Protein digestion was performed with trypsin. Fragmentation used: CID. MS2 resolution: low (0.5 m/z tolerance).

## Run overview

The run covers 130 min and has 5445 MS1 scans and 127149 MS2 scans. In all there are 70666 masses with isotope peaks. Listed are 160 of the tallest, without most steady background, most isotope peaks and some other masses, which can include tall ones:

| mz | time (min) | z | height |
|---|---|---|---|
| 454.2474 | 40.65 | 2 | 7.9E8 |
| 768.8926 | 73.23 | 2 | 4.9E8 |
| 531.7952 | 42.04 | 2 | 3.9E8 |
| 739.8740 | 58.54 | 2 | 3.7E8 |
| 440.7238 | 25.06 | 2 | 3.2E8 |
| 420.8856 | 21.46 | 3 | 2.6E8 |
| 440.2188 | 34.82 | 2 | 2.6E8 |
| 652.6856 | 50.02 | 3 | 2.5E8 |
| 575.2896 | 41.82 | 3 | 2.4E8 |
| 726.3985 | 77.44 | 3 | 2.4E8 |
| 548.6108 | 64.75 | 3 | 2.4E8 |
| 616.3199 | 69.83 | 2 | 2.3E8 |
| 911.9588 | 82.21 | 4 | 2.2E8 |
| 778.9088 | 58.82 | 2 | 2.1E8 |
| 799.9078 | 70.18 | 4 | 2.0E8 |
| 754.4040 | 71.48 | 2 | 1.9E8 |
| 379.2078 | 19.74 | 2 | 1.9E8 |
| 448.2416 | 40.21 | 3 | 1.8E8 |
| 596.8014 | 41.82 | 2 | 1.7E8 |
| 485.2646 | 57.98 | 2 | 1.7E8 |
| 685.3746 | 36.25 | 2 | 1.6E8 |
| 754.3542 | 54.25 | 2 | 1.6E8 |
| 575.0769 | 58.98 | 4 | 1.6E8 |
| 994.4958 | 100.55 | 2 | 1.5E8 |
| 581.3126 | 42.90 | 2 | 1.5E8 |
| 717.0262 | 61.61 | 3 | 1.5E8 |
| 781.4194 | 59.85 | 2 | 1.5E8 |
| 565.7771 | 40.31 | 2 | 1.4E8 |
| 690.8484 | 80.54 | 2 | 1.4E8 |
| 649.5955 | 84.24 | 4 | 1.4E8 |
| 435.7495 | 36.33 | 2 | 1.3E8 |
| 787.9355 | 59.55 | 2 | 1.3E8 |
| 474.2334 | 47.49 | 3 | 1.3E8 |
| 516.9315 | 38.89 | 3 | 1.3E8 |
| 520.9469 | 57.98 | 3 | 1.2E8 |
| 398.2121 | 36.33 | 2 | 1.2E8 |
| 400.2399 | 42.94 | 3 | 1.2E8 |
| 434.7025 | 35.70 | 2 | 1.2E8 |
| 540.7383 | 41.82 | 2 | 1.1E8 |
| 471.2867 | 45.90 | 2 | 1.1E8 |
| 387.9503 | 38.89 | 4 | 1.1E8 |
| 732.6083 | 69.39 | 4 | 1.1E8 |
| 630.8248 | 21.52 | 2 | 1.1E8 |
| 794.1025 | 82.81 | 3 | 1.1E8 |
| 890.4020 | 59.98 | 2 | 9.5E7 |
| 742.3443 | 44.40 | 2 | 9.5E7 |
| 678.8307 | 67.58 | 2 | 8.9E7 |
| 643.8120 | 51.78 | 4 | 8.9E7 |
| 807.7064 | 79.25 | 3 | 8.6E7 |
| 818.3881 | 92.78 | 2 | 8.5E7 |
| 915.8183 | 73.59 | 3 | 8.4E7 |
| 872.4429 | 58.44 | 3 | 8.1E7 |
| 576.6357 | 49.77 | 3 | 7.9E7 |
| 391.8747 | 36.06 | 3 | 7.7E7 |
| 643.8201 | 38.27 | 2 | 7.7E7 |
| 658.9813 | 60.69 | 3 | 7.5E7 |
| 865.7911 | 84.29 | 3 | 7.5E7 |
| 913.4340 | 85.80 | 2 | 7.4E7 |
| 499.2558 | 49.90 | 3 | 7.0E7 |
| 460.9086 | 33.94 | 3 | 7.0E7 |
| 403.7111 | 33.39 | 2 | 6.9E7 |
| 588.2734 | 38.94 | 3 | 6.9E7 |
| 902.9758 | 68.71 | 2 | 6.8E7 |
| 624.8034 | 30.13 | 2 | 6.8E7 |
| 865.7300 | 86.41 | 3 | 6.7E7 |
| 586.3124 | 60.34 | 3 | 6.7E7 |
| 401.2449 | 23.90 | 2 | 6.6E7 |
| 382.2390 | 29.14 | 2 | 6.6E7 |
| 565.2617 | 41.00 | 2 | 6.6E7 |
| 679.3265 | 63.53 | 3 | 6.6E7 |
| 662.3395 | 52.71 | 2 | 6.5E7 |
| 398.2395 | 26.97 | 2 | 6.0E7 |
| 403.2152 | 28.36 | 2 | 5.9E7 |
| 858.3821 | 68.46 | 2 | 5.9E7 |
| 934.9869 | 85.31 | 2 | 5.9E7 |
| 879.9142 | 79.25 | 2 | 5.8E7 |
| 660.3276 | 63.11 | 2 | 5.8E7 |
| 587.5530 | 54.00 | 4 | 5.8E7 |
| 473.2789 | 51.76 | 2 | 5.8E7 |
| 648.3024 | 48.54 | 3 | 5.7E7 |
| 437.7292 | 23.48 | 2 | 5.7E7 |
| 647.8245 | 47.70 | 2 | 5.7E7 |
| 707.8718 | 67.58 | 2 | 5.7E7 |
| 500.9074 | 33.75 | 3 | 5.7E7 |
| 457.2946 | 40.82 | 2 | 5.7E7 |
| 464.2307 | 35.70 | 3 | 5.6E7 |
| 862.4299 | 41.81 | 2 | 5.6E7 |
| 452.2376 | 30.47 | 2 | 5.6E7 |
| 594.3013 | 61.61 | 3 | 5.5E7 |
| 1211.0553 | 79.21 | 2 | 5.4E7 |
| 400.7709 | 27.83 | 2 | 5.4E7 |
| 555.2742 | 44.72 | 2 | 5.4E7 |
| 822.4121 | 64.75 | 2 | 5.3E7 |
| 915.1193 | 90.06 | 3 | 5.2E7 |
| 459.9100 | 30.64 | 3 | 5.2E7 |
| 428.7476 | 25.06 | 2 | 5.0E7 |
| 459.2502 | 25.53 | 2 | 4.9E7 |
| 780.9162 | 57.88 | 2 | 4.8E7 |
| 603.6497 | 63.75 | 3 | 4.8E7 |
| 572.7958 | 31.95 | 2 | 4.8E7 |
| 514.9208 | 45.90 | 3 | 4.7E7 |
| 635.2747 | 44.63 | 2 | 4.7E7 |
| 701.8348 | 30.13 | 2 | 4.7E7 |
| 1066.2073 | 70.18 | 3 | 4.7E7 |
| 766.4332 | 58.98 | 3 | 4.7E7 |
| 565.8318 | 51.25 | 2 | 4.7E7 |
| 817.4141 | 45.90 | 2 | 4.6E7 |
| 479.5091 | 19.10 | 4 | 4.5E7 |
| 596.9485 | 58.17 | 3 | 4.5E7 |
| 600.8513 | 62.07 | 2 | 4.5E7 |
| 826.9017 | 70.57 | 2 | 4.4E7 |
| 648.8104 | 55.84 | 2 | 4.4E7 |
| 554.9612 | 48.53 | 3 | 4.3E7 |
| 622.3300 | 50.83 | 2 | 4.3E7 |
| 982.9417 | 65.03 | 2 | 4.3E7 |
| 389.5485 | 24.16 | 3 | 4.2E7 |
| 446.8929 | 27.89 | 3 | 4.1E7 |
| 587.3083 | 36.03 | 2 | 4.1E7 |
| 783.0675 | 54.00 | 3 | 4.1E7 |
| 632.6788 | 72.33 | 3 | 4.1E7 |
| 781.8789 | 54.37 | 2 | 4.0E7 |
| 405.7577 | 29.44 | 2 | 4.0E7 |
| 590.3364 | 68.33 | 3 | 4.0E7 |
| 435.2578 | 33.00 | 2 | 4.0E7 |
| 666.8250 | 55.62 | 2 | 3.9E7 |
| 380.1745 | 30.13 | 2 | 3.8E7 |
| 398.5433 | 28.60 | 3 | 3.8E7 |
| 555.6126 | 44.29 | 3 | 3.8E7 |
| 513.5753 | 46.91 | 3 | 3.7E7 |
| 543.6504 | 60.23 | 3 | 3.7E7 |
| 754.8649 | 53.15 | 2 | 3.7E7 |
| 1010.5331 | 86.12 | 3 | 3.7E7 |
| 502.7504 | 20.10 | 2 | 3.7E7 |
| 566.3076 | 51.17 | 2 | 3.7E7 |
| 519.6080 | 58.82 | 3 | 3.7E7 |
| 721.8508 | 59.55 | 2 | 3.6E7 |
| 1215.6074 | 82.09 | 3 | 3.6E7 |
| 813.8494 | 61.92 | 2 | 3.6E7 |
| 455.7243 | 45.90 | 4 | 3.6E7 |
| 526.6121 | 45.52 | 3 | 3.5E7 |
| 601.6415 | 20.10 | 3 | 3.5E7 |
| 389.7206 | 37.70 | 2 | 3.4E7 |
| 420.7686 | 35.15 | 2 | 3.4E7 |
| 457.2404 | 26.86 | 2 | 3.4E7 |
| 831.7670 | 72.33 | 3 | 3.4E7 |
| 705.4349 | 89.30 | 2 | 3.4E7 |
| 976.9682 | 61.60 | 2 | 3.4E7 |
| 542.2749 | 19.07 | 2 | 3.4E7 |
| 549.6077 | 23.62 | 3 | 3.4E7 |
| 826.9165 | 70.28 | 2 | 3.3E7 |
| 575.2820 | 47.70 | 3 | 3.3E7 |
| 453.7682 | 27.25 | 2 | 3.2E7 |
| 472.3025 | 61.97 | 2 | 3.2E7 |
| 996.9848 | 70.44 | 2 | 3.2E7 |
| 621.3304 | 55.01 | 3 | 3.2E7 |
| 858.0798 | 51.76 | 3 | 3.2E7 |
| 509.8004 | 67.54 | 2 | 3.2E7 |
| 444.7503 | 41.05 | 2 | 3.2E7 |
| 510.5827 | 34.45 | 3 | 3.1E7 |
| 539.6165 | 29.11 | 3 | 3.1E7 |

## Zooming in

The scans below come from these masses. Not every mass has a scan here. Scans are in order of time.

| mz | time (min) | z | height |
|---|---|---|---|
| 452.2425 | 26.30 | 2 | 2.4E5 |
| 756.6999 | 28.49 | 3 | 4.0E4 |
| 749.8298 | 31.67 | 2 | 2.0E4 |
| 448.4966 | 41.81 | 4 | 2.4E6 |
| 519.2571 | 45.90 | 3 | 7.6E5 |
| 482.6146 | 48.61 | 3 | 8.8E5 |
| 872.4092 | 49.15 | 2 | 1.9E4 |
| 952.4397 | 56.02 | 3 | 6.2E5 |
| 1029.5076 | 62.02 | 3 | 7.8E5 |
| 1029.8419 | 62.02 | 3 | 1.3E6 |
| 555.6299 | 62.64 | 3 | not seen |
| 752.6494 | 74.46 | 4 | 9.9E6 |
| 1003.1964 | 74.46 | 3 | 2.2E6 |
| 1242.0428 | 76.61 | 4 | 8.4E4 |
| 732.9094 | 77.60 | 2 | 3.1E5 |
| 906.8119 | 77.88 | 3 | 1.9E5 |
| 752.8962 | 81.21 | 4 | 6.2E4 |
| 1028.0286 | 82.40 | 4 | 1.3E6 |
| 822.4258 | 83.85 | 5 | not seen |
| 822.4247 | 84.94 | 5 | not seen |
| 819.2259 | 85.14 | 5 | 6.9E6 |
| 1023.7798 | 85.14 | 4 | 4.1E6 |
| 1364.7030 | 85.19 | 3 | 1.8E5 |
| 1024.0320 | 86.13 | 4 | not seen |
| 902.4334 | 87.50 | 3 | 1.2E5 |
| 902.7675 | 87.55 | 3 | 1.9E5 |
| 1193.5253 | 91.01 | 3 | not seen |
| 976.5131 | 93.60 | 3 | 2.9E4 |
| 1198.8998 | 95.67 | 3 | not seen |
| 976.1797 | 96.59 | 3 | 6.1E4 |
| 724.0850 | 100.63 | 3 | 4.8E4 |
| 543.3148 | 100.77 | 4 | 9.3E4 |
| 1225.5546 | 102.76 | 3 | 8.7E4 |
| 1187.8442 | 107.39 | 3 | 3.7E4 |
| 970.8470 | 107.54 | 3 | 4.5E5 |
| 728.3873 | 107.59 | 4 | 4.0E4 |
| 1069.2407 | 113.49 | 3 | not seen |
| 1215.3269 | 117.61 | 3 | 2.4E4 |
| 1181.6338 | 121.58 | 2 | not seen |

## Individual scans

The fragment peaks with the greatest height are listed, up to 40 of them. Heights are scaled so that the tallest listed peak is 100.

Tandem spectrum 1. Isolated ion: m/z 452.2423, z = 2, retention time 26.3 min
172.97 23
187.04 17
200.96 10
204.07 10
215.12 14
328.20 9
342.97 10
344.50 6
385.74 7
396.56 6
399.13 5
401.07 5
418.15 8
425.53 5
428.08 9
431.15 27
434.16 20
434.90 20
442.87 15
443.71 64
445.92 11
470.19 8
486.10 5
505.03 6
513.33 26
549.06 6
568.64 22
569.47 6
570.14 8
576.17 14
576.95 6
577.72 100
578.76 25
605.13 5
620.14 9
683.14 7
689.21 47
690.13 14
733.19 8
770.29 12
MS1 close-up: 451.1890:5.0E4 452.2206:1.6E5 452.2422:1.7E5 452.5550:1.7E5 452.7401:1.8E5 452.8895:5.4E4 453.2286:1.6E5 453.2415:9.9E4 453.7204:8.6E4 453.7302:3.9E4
Match: TLLAAGDKD
Estimated confidence: 99%
Identified fragments: 434.16 y4+, 505.03 y5+, 576.17 y6+, 689.21 y7+, 215.12 b2+, 328.20 b3+, 399.13 b4+, 470.19 b5+, 770.29 b8+, 385.74 b8++, 187.04 a2+, 690.13 y7+ isotope

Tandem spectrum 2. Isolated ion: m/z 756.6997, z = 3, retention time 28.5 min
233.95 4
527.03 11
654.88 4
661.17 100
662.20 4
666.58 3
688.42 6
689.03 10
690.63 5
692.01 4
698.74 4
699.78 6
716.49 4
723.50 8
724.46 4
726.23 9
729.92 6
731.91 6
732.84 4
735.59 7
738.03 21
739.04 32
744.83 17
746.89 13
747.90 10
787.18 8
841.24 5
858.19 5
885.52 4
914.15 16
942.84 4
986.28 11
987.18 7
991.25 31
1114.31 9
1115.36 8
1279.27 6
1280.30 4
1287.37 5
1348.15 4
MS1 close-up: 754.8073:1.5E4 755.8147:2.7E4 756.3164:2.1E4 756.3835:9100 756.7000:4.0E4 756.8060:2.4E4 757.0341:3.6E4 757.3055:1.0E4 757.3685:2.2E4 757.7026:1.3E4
Match: EGTPGGTAQAGVEAQPARAENEK
Estimated confidence: 90%
Identified fragments: 699.78 y13++, 735.59 y14++, 885.52 y17++, 914.15 y18++, 942.84 y19++, 991.25 y20++, 661.17 y20+++, 689.03 y21-H2O+++ or y21-NH3+++, 726.23 b16++ or y14-H2O++

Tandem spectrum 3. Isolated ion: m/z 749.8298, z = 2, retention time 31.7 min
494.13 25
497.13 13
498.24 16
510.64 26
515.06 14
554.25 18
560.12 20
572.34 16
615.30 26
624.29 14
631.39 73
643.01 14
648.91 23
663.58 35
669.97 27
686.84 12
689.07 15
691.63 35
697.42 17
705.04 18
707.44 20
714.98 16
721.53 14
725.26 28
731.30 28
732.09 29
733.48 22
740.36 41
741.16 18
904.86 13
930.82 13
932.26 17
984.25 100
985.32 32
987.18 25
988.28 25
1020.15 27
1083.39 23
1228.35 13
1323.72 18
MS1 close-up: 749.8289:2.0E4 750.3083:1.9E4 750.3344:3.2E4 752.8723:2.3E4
Match: ATNEVGSDTCACTVK
Estimated confidence: 90%
Identified fragments: 624.29 y6+, 725.26 y7+, 984.25 y10+, 1083.39 y11+, 663.58 y13++, 515.06 b5+, 572.34 b6+, 497.13 b5-H2O+, 498.24 b5-NH3+, 554.25 b6-H2O+, 740.36 prec-H2O++, 985.32 y10+ isotope

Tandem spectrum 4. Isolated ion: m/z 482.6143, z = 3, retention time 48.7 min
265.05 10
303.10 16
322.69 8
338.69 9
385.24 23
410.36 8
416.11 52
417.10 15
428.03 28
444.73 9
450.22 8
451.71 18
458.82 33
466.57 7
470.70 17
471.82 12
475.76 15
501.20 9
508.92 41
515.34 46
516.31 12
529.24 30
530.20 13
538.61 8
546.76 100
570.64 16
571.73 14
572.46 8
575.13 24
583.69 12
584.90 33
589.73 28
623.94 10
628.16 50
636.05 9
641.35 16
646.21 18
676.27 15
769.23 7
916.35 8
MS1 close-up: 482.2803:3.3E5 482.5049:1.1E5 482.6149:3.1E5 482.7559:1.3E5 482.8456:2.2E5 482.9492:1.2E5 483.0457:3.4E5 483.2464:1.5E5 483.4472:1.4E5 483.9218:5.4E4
Match: EENRKIFLLAGR
Estimated confidence: 75%
Identified fragments: 303.10 y3+, 416.11 y4+, 676.27 y6+, 338.69 y6++, 572.46 b9++, 501.20 a4+, 265.05 b4++ or y5++, 458.82 b7++ or y8++, 529.24 y5+ or b4+, 417.10 y4+ isotope

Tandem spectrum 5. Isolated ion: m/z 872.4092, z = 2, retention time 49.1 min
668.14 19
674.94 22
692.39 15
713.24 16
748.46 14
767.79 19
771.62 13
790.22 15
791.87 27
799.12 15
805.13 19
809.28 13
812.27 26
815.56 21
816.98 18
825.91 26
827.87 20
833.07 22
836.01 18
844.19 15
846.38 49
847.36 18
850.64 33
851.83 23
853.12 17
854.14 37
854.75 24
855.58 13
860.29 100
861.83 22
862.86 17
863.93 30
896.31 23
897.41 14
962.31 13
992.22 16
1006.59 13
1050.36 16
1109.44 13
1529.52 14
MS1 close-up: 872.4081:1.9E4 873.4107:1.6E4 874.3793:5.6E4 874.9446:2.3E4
Match: TIGSM(ox)ENVEVFTSEGK
Estimated confidence: 90%
Identified fragments: 668.14 y6+, 896.31 y8+, 1109.44 y10+, 1529.52 y14+, 897.41 y8+ isotope

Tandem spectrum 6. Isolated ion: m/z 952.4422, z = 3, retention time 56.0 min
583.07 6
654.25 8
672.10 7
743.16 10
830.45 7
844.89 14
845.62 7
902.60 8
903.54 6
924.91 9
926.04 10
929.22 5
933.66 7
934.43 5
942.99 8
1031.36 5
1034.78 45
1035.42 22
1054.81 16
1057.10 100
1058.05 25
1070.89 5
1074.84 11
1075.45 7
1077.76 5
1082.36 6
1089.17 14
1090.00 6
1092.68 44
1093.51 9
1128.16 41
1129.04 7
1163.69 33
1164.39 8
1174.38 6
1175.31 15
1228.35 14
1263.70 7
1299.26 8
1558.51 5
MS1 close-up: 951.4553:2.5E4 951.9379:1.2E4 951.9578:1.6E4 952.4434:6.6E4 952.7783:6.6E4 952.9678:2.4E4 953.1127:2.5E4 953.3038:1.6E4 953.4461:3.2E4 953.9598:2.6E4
Match: EEAAEAAAPASQN(deam)GDDLENLEDPEKLK
Estimated confidence: 60%
Runners-up: EEAAEAAAPASQNGDDLEN(deam)LEDPEKLK - 15%; EEAAEAAAPASQ(deam)NGDDLENLEDPEKLK - 10%
Same sequence; the site is what is uncertain.
Identified fragments, assuming the first: 1057.10 y19++, 1092.68 y20++, 1128.16 y21++, 1163.69 y22++, 1228.35 y23++, 1263.70 y24++, 1299.26 y25++, 672.10 b7+, 743.16 b8+, 942.99 b19++, 654.25 b7-H2O+, 1054.81 b21-H2O++

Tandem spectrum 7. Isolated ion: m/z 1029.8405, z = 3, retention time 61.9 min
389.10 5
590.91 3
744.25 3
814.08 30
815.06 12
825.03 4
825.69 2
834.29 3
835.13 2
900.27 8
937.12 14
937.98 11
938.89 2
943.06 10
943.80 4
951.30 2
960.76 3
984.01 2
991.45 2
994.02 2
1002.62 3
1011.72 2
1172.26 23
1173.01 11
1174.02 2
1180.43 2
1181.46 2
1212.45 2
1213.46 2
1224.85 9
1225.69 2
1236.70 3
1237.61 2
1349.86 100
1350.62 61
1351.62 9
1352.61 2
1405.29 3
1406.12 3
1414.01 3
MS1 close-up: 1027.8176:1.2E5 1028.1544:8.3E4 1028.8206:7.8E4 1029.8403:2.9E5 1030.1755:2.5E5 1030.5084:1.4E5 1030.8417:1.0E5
Match: FIQPEEPELEPEPEEIPVQEPEPEKK at M+1
Estimated confidence: 85%
Identified fragments: 590.91 y10++, 1172.26 y20++, 1236.70 y21++, 1349.86 y23++, 900.27 y23+++, 1414.01 y24++, 943.06 y24+++, 389.10 b3+, 744.25 b6+, 937.12 y24-H2O+++ or y24-NH3+++

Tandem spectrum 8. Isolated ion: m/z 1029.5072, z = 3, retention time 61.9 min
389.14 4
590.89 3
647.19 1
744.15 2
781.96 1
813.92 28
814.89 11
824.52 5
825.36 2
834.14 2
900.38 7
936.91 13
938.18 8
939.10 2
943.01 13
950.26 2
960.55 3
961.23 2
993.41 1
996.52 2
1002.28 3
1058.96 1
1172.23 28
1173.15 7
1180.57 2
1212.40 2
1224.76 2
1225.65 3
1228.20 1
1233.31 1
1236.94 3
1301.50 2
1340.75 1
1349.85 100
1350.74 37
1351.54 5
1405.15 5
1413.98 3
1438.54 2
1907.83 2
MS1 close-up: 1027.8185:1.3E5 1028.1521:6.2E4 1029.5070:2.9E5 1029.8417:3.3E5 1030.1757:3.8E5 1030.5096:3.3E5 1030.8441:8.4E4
Match: FIQPEEPELEPEPEEIPVQEPEPEKK
Estimated confidence: 90%
Identified fragments: 590.89 y10++, 938.18 y16++, 1172.23 y20++, 1236.94 y21++, 1349.85 y23++, 900.38 y23+++, 1413.98 y24++, 943.01 y24+++, 389.14 b3+, 744.15 b6+, 1212.40 b10+, 1438.54 b12+, 936.91 y24-H2O+++

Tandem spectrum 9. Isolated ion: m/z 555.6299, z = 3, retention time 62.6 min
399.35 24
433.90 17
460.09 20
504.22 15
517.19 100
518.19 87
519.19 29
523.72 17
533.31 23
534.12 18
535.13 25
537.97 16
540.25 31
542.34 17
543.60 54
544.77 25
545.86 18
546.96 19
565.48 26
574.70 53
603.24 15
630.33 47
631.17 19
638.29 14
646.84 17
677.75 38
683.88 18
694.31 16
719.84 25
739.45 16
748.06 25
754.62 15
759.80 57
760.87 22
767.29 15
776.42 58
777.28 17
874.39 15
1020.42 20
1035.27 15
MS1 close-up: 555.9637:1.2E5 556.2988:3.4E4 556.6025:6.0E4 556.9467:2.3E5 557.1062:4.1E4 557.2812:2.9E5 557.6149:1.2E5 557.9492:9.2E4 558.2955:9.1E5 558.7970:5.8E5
Match: KSGFIEEDELGSILK
Estimated confidence: 99%
Identified fragments: 460.09 y4+, 517.19 y5+, 630.33 y6+, 874.39 y8+, 533.31 b5+, 1035.27 b9+, 574.70 b10++, 603.24 b11++, 646.84 b12++, 759.80 b14++, 694.31 b13-H2O++, 631.17 y6+ isotope

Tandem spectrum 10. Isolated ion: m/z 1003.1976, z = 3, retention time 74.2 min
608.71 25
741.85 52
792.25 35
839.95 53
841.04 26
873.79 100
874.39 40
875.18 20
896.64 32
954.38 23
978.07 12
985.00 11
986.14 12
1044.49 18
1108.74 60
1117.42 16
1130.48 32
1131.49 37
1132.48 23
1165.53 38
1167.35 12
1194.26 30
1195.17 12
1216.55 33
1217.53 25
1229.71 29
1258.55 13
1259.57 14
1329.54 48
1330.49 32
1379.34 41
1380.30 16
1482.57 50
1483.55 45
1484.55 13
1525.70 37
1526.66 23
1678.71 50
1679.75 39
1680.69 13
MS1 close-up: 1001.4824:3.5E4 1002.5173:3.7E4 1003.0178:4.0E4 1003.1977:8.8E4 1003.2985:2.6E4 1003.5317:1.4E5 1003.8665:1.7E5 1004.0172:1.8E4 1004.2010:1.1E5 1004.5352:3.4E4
Match: HIADLAGNPDLVLPVPAFNVINGGSHAGNK
Estimated confidence: 90%
Identified fragments: 954.38 y10+, 1167.35 y12+, 1482.57 y15+, 741.85 y15++, 1678.71 y17+, 839.95 y17++, 896.64 y18++, 1108.74 y22++, 1165.53 y23++, 1194.26 y24++, 1229.71 y25++, 1379.34 y28++, 792.25 b8+, 1117.42 b11+, 1216.55 b12+, 608.71 b12++, 1329.54 b13+, 1525.70 b15+, 978.07 b19++, 873.79 b26+++, 1217.53 b12+ isotope, 1330.49 b13+ isotope, 1483.55 y15+ isotope, 1526.66 b15+ isotope, 1679.75 y17+ isotope

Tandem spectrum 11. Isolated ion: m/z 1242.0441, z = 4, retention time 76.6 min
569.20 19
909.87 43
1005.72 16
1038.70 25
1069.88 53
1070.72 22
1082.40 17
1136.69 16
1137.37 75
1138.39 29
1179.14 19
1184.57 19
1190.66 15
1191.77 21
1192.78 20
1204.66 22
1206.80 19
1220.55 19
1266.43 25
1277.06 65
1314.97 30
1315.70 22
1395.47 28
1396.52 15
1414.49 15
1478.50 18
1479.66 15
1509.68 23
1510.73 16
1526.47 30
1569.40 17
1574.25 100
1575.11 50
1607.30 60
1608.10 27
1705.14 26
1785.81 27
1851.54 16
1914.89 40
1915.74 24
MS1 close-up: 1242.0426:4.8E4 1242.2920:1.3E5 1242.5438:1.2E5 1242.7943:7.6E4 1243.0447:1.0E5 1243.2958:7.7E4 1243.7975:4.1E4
Match: KVHIEPWEEPYEELETEPYTEPYEEPYYEEPDEDYEEIK
Estimated confidence: 90%
Identified fragments: 1137.37 y9+, 569.20 y9++, 1266.43 y10+, 1395.47 y11+, 1038.70 y16++, 1414.49 y22++, 1478.50 y23++, 1005.72 b16++, 1069.88 b17++, 1314.97 b21++, 1574.25 b25++, 1082.40 b26+++, 1136.69 b27+++, 1785.81 b28++, 1914.89 b30++, 1277.06 b30+++, 1526.47 b36+++, 1569.40 b37+++, 1607.30 b38+++, 909.87 y14++ or b22+++, 1509.68 b24++ or a12+, 1138.39 y9+ isotope, 1396.52 y11+ isotope

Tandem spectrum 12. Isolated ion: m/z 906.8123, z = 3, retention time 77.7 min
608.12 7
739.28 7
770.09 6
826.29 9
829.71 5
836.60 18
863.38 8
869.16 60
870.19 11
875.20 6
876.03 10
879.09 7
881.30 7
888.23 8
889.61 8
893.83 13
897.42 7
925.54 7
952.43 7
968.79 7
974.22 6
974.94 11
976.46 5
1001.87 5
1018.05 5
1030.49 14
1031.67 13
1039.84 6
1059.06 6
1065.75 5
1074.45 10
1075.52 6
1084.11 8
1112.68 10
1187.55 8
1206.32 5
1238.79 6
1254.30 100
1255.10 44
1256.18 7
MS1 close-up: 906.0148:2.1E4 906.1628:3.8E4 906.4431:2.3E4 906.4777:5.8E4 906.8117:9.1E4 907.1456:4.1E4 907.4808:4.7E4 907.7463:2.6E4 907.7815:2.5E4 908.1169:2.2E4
Match: LPPGEYIVVPSTFEPNKEGDFLLR at M+1
Estimated confidence: 45%
Runners-up: LPPGEYIVVPSTFEPN(deam)KEGDFLLR - 15%
The extra dalton could be deamidation or an isotope peak.
Identified fragments, assuming the first: 974.94 y17++, 1112.68 y19++, 1254.30 y22++, 836.60 y22+++, 869.16 y23+++, 1065.75 b10+, 1074.45 y9-NH3+, 1075.52 y9-NH3+ isotope

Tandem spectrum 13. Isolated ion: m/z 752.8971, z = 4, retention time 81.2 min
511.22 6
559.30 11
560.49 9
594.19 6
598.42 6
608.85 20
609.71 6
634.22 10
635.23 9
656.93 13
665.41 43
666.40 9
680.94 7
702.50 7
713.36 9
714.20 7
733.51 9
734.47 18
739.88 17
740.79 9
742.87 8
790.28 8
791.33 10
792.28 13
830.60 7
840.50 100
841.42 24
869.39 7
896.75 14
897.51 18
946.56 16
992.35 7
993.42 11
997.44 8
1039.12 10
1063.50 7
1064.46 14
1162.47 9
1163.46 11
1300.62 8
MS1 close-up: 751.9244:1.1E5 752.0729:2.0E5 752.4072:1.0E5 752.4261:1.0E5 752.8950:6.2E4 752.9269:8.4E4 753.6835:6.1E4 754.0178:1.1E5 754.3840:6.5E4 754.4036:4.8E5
Match: HIADLAGNPDLVLPVPAFN(deam)VINGGSHAGNK
Estimated confidence: 30%
Runners-up: HIADLAGNPDLVLPVPAFNVIN(deam)GGSHAGNK - 15%
Same sequence; the site is what is uncertain.
Identified fragments, assuming the first: 840.50 y17++, 598.42 y18+++, 946.56 y19++, 739.88 y22+++, 559.30 b11++, 608.85 b12++, 665.41 b13++, 733.51 y15-H2O++, 792.28 b8+ or y16++, 896.75 y27+++ or y18++

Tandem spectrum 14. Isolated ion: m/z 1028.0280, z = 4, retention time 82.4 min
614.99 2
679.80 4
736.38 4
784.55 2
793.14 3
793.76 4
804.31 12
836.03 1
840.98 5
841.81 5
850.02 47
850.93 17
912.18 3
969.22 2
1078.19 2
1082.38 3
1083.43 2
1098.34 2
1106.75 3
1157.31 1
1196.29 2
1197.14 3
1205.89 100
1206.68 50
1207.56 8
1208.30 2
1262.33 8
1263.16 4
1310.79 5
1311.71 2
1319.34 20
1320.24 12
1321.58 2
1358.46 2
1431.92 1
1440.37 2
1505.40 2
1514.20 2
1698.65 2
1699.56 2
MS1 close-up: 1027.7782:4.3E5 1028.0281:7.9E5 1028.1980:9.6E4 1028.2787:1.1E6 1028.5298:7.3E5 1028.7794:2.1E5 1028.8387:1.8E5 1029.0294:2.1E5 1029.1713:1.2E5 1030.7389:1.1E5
Match: HLEGMSDQAIM(ox)ELNLPTGIPIVYELDQNLKPTKPMR at M+1
Estimated confidence: 85%
Identified fragments: 1106.75 y19++, 1205.89 y21++, 804.31 y21+++, 1262.33 y22++, 841.81 y22+++, 1319.34 y23++, 969.22 b9+, 1082.38 b10+, 1358.46 b12+, 679.80 b12++, 736.38 b13++, 793.14 b14++, 1698.65 b15+, 850.02 b15++, 1083.43 b10+ isotope, 1699.56 b15+ isotope

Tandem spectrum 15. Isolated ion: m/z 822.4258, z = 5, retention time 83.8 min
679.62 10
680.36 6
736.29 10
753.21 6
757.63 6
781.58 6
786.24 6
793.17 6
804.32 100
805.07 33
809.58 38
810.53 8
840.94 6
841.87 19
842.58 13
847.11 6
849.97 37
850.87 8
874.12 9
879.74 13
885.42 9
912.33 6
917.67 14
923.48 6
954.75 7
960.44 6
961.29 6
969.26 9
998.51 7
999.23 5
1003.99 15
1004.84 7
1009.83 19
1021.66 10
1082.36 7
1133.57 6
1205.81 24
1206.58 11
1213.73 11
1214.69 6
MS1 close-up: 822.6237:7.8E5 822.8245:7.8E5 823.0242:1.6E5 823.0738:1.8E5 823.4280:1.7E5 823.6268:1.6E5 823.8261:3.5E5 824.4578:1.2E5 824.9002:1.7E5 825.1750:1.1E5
Match: HLEGM(ox)SDQAIMELNLPTGIPIVYELDQNLKPTKPMR
Estimated confidence: 50%
Runners-up: HLEGMSDQAIM(ox)ELNLPTGIPIVYELDQNLKPTKPMR - 40%
Same sequence; the site is what is uncertain.
Identified fragments, assuming the first: 1021.66 y17++, 1205.81 y21++, 804.32 y21+++, 841.87 y22+++, 917.67 y24+++, 786.24 b7+, 736.29 b13++, 849.97 b15++

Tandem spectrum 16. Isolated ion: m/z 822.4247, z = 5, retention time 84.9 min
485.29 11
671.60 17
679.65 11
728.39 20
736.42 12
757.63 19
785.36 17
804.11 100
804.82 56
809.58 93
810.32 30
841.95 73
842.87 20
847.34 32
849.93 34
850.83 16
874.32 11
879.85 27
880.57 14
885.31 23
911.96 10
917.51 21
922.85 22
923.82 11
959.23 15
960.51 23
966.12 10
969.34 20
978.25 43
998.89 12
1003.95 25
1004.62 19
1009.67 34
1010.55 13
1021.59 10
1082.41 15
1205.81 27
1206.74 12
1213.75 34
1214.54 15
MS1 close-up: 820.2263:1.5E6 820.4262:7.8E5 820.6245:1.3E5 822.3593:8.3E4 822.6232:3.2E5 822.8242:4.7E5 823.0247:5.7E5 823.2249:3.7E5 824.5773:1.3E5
Match: HLEGMSDQAIM(ox)ELNLPTGIPIVYELDQNLKPTKPMR
Estimated confidence: 65%
Runners-up: HLEGM(ox)SDQAIMELNLPTGIPIVYELDQNLKPTKPMR - 15%; HLEGMSDQAIMELNLPTGIPIVYELDQNLKPTKPM(ox)R - 10%
Same sequence; the site is what is uncertain.
Identified fragments, assuming the first: 1021.59 y17++, 1205.81 y21++, 804.11 y21+++, 841.95 y22+++, 1009.67 y26+++, 969.34 b9+, 485.29 b9++, 1082.41 b10+, 736.42 b13++, 849.93 b15++

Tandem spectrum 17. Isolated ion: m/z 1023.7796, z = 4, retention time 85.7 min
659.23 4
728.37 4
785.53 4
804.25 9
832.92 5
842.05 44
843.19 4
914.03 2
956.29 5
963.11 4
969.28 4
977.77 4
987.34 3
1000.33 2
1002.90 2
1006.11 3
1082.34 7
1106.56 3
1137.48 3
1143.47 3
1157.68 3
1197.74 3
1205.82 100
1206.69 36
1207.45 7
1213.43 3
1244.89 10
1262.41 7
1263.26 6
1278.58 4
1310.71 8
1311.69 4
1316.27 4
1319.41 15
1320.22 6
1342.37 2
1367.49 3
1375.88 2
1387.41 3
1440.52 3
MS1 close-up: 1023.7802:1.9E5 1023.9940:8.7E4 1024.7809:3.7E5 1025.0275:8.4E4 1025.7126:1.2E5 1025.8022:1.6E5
Match: HLEGMSDQAIMELNLPTGIPIVYELDQNLKPTKPMR
Estimated confidence: 90%
Identified fragments: 1106.56 y19++, 1205.82 y21++, 804.25 y21+++, 1319.41 y23++, 1375.88 y24++, 1082.34 b10+, 1213.43 b11+, 1342.37 b12+, 728.37 b13++, 842.05 b15++ or y22+++

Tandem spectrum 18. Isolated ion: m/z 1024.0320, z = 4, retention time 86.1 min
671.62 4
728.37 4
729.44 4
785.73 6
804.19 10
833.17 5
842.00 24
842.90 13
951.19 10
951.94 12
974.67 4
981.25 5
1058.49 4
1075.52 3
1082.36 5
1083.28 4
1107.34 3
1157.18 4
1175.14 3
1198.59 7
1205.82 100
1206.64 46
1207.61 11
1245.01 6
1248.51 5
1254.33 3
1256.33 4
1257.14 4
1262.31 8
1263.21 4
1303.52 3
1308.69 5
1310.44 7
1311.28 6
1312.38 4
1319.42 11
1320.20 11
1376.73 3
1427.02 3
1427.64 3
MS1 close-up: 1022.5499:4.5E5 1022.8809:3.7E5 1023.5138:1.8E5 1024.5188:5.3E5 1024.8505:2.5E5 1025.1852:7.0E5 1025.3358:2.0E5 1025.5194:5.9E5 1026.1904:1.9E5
Match: HLEGMSDQAIMELNLPTGIPIVYELDQNLKPTKPMR at M+1
Estimated confidence: 75%
Identified fragments: 1157.18 y20++, 1205.82 y21++, 804.19 y21+++, 1319.42 y23++, 1082.36 b10+, 728.37 b13++, 842.00 b15++ or y22+++, 1083.28 b10+ isotope

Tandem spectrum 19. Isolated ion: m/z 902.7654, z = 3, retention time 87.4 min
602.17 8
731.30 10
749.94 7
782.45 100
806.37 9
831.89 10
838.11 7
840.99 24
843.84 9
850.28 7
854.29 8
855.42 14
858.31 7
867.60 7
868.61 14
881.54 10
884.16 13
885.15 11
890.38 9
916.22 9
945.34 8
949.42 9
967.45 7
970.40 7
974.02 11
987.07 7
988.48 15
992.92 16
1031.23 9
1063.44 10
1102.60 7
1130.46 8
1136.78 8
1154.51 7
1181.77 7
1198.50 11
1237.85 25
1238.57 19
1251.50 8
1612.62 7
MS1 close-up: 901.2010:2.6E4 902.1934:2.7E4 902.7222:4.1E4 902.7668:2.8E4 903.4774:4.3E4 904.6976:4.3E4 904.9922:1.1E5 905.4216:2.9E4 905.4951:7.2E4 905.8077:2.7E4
Match: YFTQGNC(cam)VN(deam)LTEALSLYEEQLGR
Estimated confidence: 25%
Runners-up: YFTQGNC(cam)VNLTEALSLYEEQLGR at M+1 - 10%; YFTQGN(deam)C(cam)VNLTEALSLYEEQLGR - 10%; YFTQ(deam)GNC(cam)VNLTEALSLYEEQLGR - 5%
Identified fragments, assuming the first: 602.17 y5+, 731.30 y6+, 970.40 b8+, 1612.62 b14+, 850.28 b15++, 988.48 b17++, 1181.77 b20++, 1238.57 b21++, 854.29 b7-NH3+, 1198.50 b10+ or y21++

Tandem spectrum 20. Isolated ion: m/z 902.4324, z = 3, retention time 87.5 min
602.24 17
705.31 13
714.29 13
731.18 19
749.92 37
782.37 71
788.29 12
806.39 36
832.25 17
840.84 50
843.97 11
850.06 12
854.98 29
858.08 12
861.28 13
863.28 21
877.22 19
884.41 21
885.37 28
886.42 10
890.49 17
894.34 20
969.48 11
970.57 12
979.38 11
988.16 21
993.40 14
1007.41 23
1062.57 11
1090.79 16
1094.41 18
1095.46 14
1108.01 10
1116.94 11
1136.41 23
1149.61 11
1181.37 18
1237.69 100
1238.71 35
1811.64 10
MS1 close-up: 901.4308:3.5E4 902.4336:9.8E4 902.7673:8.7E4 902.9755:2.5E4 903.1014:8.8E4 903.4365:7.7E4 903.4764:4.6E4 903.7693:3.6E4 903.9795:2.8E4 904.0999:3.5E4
Match: YFTQGNC(cam)VNLTEALSLYEEQLGR
Estimated confidence: 90%
Identified fragments: 602.24 y5+, 731.18 y6+, 894.34 y7+, 1007.41 y8+, 1094.41 y9+, 749.92 b13++, 806.39 b14++, 850.06 b15++, 1811.64 b16+, 988.16 b17++, 1116.94 b19++, 1181.37 b20++, 1237.69 b21++, 877.22 y7-NH3+, 705.31 b12-H2O++, 840.84 b15-H2O++, 1108.01 b19-H2O++, 714.29 b12++ or y6-NH3+, 979.38 b17-H2O++ or b17-NH3++, 1095.46 y9+ isotope

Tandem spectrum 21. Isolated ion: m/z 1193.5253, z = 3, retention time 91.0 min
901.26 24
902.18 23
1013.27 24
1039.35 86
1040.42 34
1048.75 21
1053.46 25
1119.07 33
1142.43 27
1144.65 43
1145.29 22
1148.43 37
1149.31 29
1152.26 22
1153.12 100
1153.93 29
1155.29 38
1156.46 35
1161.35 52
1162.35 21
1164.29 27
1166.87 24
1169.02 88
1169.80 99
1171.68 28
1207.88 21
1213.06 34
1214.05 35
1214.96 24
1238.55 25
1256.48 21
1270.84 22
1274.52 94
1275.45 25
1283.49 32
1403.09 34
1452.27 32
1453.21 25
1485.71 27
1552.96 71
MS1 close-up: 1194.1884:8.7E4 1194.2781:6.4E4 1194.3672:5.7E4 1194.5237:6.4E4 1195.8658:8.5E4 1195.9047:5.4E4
Match: QFTGPEIQFLLSC(cam)SEADENEMINC(cam)EEFANR
Estimated confidence: 90%
Identified fragments: 1039.35 y8+, 1152.26 y9+, 1283.49 y10+, 1153.12 y19++, 901.26 b8+, 1161.35 b10+, 1274.52 b11+, 1148.43 b20++, 1214.05 b21++, 1270.84 b22++, 1256.48 b11-H2O+, 1040.42 y8+ isotope, 1162.35 b10+ isotope, 1275.45 b11+ isotope

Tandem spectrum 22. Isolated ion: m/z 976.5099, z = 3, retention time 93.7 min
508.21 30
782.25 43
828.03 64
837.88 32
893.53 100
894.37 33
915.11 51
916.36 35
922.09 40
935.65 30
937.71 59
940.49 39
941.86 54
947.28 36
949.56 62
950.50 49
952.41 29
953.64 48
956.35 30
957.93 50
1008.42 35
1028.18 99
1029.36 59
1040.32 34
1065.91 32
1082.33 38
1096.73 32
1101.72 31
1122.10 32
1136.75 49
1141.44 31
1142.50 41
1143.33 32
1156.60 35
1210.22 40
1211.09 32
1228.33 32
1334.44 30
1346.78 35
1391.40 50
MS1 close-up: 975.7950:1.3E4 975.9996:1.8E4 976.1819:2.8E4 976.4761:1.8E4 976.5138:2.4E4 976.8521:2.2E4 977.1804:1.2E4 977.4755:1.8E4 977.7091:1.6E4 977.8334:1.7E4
Match: IQLINNMLDKVN(deam)EM(ox)IIGGGMAFTFLK
Estimated confidence: 20%
Runners-up: IQLIN(deam)NMLDKVNEM(ox)IIGGGMAFTFLK - 10%; IQLIN(deam)NM(ox)LDKVNEMIIGGGMAFTFLK - 10%; IQLINN(deam)MLDKVNEM(ox)IIGGGMAFTFLK - 10%
Same sequence; the site is what is uncertain.
Identified fragments, assuming the first: 508.21 y4+, 1141.44 y11+, 940.49 b8+, 837.88 b14++, 1101.72 b20++, 1391.40 b25++, 1334.44 b24++ or y24-H2O++

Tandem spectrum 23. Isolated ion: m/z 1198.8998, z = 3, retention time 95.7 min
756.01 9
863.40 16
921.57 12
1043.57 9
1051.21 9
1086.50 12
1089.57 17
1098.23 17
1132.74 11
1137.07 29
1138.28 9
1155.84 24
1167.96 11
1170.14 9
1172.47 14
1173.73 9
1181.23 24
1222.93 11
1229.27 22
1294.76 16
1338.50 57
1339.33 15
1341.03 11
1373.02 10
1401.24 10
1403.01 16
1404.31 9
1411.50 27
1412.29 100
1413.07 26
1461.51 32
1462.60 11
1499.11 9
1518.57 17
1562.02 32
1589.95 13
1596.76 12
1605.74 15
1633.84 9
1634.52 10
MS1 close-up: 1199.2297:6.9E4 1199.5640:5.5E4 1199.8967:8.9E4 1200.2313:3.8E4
Match: AGAEGSSNVFSMFDQTQIQEFKEAFTVIDQNR
Estimated confidence: 90%
Identified fragments: 1596.76 y13+, 1098.23 y18++, 1155.84 y19++, 1229.27 y20++, 1294.76 y21++, 1338.50 y22++, 1411.50 y23++, 1461.51 y24++, 1518.57 y25++, 1562.02 y26++, 1605.74 y27++, 1633.84 y28++, 1132.74 y29+++, 1589.95 b29++

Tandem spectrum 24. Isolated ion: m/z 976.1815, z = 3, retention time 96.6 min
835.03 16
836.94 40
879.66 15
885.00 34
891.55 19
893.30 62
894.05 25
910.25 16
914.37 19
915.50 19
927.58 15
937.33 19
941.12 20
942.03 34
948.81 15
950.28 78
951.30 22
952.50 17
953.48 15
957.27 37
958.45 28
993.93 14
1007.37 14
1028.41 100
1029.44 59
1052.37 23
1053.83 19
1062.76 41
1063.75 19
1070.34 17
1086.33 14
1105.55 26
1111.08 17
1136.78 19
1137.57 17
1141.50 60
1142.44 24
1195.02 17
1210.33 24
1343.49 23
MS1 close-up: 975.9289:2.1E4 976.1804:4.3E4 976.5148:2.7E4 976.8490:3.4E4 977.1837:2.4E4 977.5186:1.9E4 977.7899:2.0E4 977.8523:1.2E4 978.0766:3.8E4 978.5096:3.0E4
Match: IQLINNMLDKVNEM(ox)IIGGGMAFTFLK
Estimated confidence: 65%
Runners-up: IQLINNM(ox)LDKVNEMIIGGGMAFTFLK - 25%
Same sequence; the site is what is uncertain.
Identified fragments, assuming the first: 914.37 y8+, 1028.41 y10+, 1141.50 y11+, 993.93 y18++, 1343.49 y24++, 836.94 b14++, 893.30 b15++, 950.28 b16++, 1136.78 b21++, 1210.33 b22++, 941.12 b16-H2O++, 1029.44 y10+ isotope, 1142.44 y11+ isotope

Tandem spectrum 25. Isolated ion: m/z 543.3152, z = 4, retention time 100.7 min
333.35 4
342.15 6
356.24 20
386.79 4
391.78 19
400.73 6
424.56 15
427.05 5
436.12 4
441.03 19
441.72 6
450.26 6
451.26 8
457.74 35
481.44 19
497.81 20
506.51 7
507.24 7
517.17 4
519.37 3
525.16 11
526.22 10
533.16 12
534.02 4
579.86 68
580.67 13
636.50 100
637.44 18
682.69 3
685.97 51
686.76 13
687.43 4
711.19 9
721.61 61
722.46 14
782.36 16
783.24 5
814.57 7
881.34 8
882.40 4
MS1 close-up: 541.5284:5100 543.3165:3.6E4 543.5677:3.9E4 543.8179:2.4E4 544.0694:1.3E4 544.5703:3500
Match: EKDGLWAVLAWLSILATRK
Estimated confidence: 90%
Identified fragments: 451.26 y8++, 579.86 y10++, 636.50 y11++, 685.97 y12++, 457.74 y12+++, 721.61 y13++, 481.44 y13+++, 814.57 y14++, 400.73 b7++, 450.26 b8++, 525.16 b5-H2O+, 782.36 b7-H2O+, 497.81 b9-H2O++, 356.24 b3-NH3+ or b6-H2O++, 783.24 b7-H2O+ isotope

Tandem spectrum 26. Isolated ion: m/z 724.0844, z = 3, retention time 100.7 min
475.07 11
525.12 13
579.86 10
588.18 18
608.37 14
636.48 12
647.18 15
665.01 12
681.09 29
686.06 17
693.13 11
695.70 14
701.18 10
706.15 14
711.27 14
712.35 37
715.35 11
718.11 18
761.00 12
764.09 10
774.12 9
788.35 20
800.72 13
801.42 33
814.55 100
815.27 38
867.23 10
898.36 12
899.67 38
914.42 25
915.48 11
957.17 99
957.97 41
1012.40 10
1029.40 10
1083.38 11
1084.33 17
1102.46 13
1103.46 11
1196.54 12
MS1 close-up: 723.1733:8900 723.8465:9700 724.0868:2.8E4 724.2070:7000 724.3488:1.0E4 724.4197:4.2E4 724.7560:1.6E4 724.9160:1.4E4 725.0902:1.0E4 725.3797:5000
The same neutral mass as scan 25, at another charge and at about the same time. The peaks in common include scan 25's y10++, y11++, y12++ and y14++.
Match: EKDGLWAVLAWLSILATRK
Estimated confidence: 99%
Identified fragments: 588.18 y5+, 788.35 y7+, 579.86 y10++, 636.48 y11++, 686.06 y12++, 814.55 y14++, 899.67 y16++, 957.17 y17++, 711.27 b6-H2O+, 712.35 b6-NH3+ or y13-H2O++, 718.11 prec-H2O+++

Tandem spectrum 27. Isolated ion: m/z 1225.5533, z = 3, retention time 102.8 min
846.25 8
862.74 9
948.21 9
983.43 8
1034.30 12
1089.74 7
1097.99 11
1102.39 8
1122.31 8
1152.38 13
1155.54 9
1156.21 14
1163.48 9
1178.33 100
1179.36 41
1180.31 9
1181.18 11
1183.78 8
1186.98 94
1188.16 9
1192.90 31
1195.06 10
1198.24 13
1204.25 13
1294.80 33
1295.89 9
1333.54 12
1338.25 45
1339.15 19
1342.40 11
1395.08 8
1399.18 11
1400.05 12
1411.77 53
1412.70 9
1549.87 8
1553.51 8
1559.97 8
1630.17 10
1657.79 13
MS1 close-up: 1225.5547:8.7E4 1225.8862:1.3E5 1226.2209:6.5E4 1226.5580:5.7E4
Match: AGAEGSS(ph)NVFSMFDQTQIQEFKEAFTVIDQNR
Estimated confidence: 40%
Runners-up: AGAEGS(ph)SNVFSMFDQTQIQEFKEAFTVIDQNR - 40%
Same sequence; the site is what is uncertain.
Identified fragments, assuming the first: 1034.30 y17++, 1097.99 y18++, 1155.54 y19++, 1294.80 y21++, 1338.25 y22++, 1411.77 y23++, 1178.33 b21++, 1342.40 b24++, 1630.17 b29++, 846.25 b16-H2O++, 983.43 y16++ or b10-NH3+, 1192.90 prec-H3PO4+++

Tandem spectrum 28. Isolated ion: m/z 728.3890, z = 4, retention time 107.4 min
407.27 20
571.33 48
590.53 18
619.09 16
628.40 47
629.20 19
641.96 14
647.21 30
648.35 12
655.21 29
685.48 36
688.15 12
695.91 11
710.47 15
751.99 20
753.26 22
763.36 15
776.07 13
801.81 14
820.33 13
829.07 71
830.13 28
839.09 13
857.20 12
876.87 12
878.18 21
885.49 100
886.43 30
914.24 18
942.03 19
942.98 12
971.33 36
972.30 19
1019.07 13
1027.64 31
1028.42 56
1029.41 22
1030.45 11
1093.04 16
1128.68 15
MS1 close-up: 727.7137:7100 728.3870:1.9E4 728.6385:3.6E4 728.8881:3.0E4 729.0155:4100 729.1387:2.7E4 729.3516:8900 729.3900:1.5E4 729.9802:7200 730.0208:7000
Match: IQLINNMLDKVNEMIIGGGMAFTFLK
Estimated confidence: 99%
Identified fragments: 655.21 y5+, 857.20 y7+, 914.24 y8+, 971.33 y9+, 1028.42 y10+, 571.33 y11++, 641.96 b11++, 763.36 b13++, 829.07 b14++, 885.49 b15++, 942.03 b16++, 1027.64 b19++, 1093.04 b20++, 1128.68 b21++, 972.30 y9+ isotope, 1029.41 y10+ isotope

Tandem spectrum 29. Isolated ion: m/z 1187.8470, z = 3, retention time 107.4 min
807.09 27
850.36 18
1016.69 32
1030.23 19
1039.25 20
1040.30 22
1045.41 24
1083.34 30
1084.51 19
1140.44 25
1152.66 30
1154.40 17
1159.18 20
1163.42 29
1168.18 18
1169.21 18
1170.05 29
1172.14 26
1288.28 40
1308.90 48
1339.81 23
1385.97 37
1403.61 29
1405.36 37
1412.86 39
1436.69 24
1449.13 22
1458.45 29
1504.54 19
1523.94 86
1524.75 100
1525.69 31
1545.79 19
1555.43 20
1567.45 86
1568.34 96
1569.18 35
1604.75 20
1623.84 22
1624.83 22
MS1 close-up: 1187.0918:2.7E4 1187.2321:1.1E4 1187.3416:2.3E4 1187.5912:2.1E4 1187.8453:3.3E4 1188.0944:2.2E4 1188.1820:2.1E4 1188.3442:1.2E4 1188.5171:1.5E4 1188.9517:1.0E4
Match: (pyro)-QFTGPEIQFLLSC(cam)SEADENEMINC(cam)EEFANR
Estimated confidence: 60%
Identified fragments: 1039.25 y8+, 1152.66 y9+, 1412.86 y11+, 1339.81 y22++, 1403.61 y23++, 1524.75 y25++, 1504.54 b13+, 1140.44 b20++

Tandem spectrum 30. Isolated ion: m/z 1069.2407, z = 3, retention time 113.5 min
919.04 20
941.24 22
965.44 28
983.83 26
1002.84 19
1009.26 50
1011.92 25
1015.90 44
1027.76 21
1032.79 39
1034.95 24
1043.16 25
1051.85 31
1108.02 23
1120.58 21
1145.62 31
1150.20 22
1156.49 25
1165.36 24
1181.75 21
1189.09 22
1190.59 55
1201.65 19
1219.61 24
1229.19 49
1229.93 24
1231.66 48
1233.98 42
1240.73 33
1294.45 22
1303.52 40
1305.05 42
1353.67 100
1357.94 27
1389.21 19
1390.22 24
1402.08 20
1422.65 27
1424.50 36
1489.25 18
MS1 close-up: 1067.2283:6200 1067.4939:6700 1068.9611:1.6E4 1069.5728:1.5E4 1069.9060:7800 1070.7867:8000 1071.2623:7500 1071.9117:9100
Match: unidentified

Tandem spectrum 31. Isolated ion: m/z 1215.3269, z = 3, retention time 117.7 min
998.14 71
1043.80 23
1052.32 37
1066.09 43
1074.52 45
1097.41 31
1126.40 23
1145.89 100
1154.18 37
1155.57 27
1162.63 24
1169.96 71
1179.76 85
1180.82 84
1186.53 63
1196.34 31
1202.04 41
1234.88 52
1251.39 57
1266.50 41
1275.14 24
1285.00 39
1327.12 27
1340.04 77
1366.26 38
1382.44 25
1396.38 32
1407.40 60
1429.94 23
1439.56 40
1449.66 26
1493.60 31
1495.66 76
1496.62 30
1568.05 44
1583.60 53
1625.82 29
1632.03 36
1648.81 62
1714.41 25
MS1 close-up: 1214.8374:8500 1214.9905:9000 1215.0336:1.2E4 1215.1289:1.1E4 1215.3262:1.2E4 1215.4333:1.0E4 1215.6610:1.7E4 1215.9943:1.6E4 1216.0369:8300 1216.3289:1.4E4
Match: KSPVLQYLFFLAQIPIAMSPLSNNSLFLEYAK at M+1
Estimated confidence: 55%
Identified fragments: 1495.66 y13+, 998.14 y18++, 1154.18 y21++, 1714.41 y30++, 1648.81 b14+, 1074.52 b19++, 1179.76 b21++, 1632.03 b29++, 1275.14 y23-H2O++, 1496.62 y13+ isotope

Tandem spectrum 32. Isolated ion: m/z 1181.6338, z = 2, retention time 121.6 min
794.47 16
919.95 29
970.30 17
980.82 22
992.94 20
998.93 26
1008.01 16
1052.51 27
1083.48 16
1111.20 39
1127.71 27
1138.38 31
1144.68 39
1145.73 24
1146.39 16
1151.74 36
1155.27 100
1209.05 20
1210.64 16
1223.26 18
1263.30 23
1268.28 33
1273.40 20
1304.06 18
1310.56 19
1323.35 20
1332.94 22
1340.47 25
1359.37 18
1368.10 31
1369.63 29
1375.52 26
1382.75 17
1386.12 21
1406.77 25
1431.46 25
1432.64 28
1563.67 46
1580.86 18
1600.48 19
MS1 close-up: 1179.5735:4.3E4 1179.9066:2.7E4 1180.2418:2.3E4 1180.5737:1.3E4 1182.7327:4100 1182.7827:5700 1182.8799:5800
Match: NSLLGAVAGFGPLIFWYYVFK
Estimated confidence: 60%
Identified fragments: 1052.51 y7+, 1375.52 y10+, 1432.64 y11+, 1310.56 b14+, 970.30 b11-NH3+

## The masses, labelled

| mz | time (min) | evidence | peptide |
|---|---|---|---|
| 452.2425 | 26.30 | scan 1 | TLLAAGDKD |
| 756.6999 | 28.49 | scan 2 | EGTPGGTAQAGVEAQPARAENEK |
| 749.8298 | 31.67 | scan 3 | ATNEVGSDTCACTVK |
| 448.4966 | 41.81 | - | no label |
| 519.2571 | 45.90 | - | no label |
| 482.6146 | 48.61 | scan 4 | EENRKIFLLAGR (uncertain) |
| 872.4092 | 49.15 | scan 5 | TIGSM(ox)ENVEVFTSEGK |
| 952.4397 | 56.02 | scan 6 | EEAAEAAAPASQN(deam)GDDLENLEDPEKLK (site uncertain) |
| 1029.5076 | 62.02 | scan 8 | FIQPEEPELEPEPEEIPVQEPEPEKK |
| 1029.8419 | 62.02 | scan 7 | FIQPEEPELEPEPEEIPVQEPEPEKK at M+1 |
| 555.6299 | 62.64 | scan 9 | KSGFIEEDELGSILK |
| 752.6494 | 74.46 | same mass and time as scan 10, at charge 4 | HIADLAGNPDLVLPVPAFNVINGGSHAGNK |
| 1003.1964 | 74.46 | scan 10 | HIADLAGNPDLVLPVPAFNVINGGSHAGNK |
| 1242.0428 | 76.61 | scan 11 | KVHIEPWEEPYEELETEPYTEPYEEPYYEEPDEDYEEIK |
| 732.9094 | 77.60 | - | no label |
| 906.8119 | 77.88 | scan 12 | LPPGEYIVVPSTFEPNKEGDFLLR at M+1 (only a guess) |
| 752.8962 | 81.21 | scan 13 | HIADLAGNPDLVLPVPAFN(deam)VINGGSHAGNK (only a guess) |
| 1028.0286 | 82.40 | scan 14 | HLEGMSDQAIM(ox)ELNLPTGIPIVYELDQNLKPTKPMR at M+1 |
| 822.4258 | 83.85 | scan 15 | HLEGM(ox)SDQAIMELNLPTGIPIVYELDQNLKPTKPMR (site uncertain) |
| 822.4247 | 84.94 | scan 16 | HLEGMSDQAIM(ox)ELNLPTGIPIVYELDQNLKPTKPMR (site uncertain) |
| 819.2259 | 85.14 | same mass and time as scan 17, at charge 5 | HLEGMSDQAIMELNLPTGIPIVYELDQNLKPTKPMR |
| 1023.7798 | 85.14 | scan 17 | HLEGMSDQAIMELNLPTGIPIVYELDQNLKPTKPMR |
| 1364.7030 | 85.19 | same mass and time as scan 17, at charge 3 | HLEGMSDQAIMELNLPTGIPIVYELDQNLKPTKPMR |
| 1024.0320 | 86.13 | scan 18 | HLEGMSDQAIMELNLPTGIPIVYELDQNLKPTKPMR at M+1 (uncertain) |
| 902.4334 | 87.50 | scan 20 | YFTQGNC(cam)VNLTEALSLYEEQLGR |
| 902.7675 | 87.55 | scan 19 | YFTQGNC(cam)VN(deam)LTEALSLYEEQLGR (only a guess) |
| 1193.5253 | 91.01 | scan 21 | QFTGPEIQFLLSC(cam)SEADENEMINC(cam)EEFANR |
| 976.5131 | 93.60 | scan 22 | IQLINNMLDKVN(deam)EM(ox)IIGGGMAFTFLK (only a guess) |
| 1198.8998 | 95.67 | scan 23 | AGAEGSSNVFSMFDQTQIQEFKEAFTVIDQNR |
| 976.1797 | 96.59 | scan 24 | IQLINNMLDKVNEM(ox)IIGGGMAFTFLK (site uncertain) |
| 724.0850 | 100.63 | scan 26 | EKDGLWAVLAWLSILATRK |
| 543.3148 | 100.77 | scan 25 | EKDGLWAVLAWLSILATRK |
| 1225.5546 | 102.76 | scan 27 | AGAEGSS(ph)NVFSMFDQTQIQEFKEAFTVIDQNR (site uncertain) |
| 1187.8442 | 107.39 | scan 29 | (pyro)-QFTGPEIQFLLSC(cam)SEADENEMINC(cam)EEFANR (uncertain) |
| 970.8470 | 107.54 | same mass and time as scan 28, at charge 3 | IQLINNMLDKVNEMIIGGGMAFTFLK |
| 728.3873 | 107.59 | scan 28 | IQLINNMLDKVNEMIIGGGMAFTFLK |
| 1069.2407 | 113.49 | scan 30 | no label |
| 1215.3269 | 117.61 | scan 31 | KSPVLQYLFFLAQIPIAMSPLSNNSLFLEYAK at M+1 (uncertain) |
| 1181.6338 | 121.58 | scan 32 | NSLLGAVAGFGPLIFWYYVFK (uncertain) |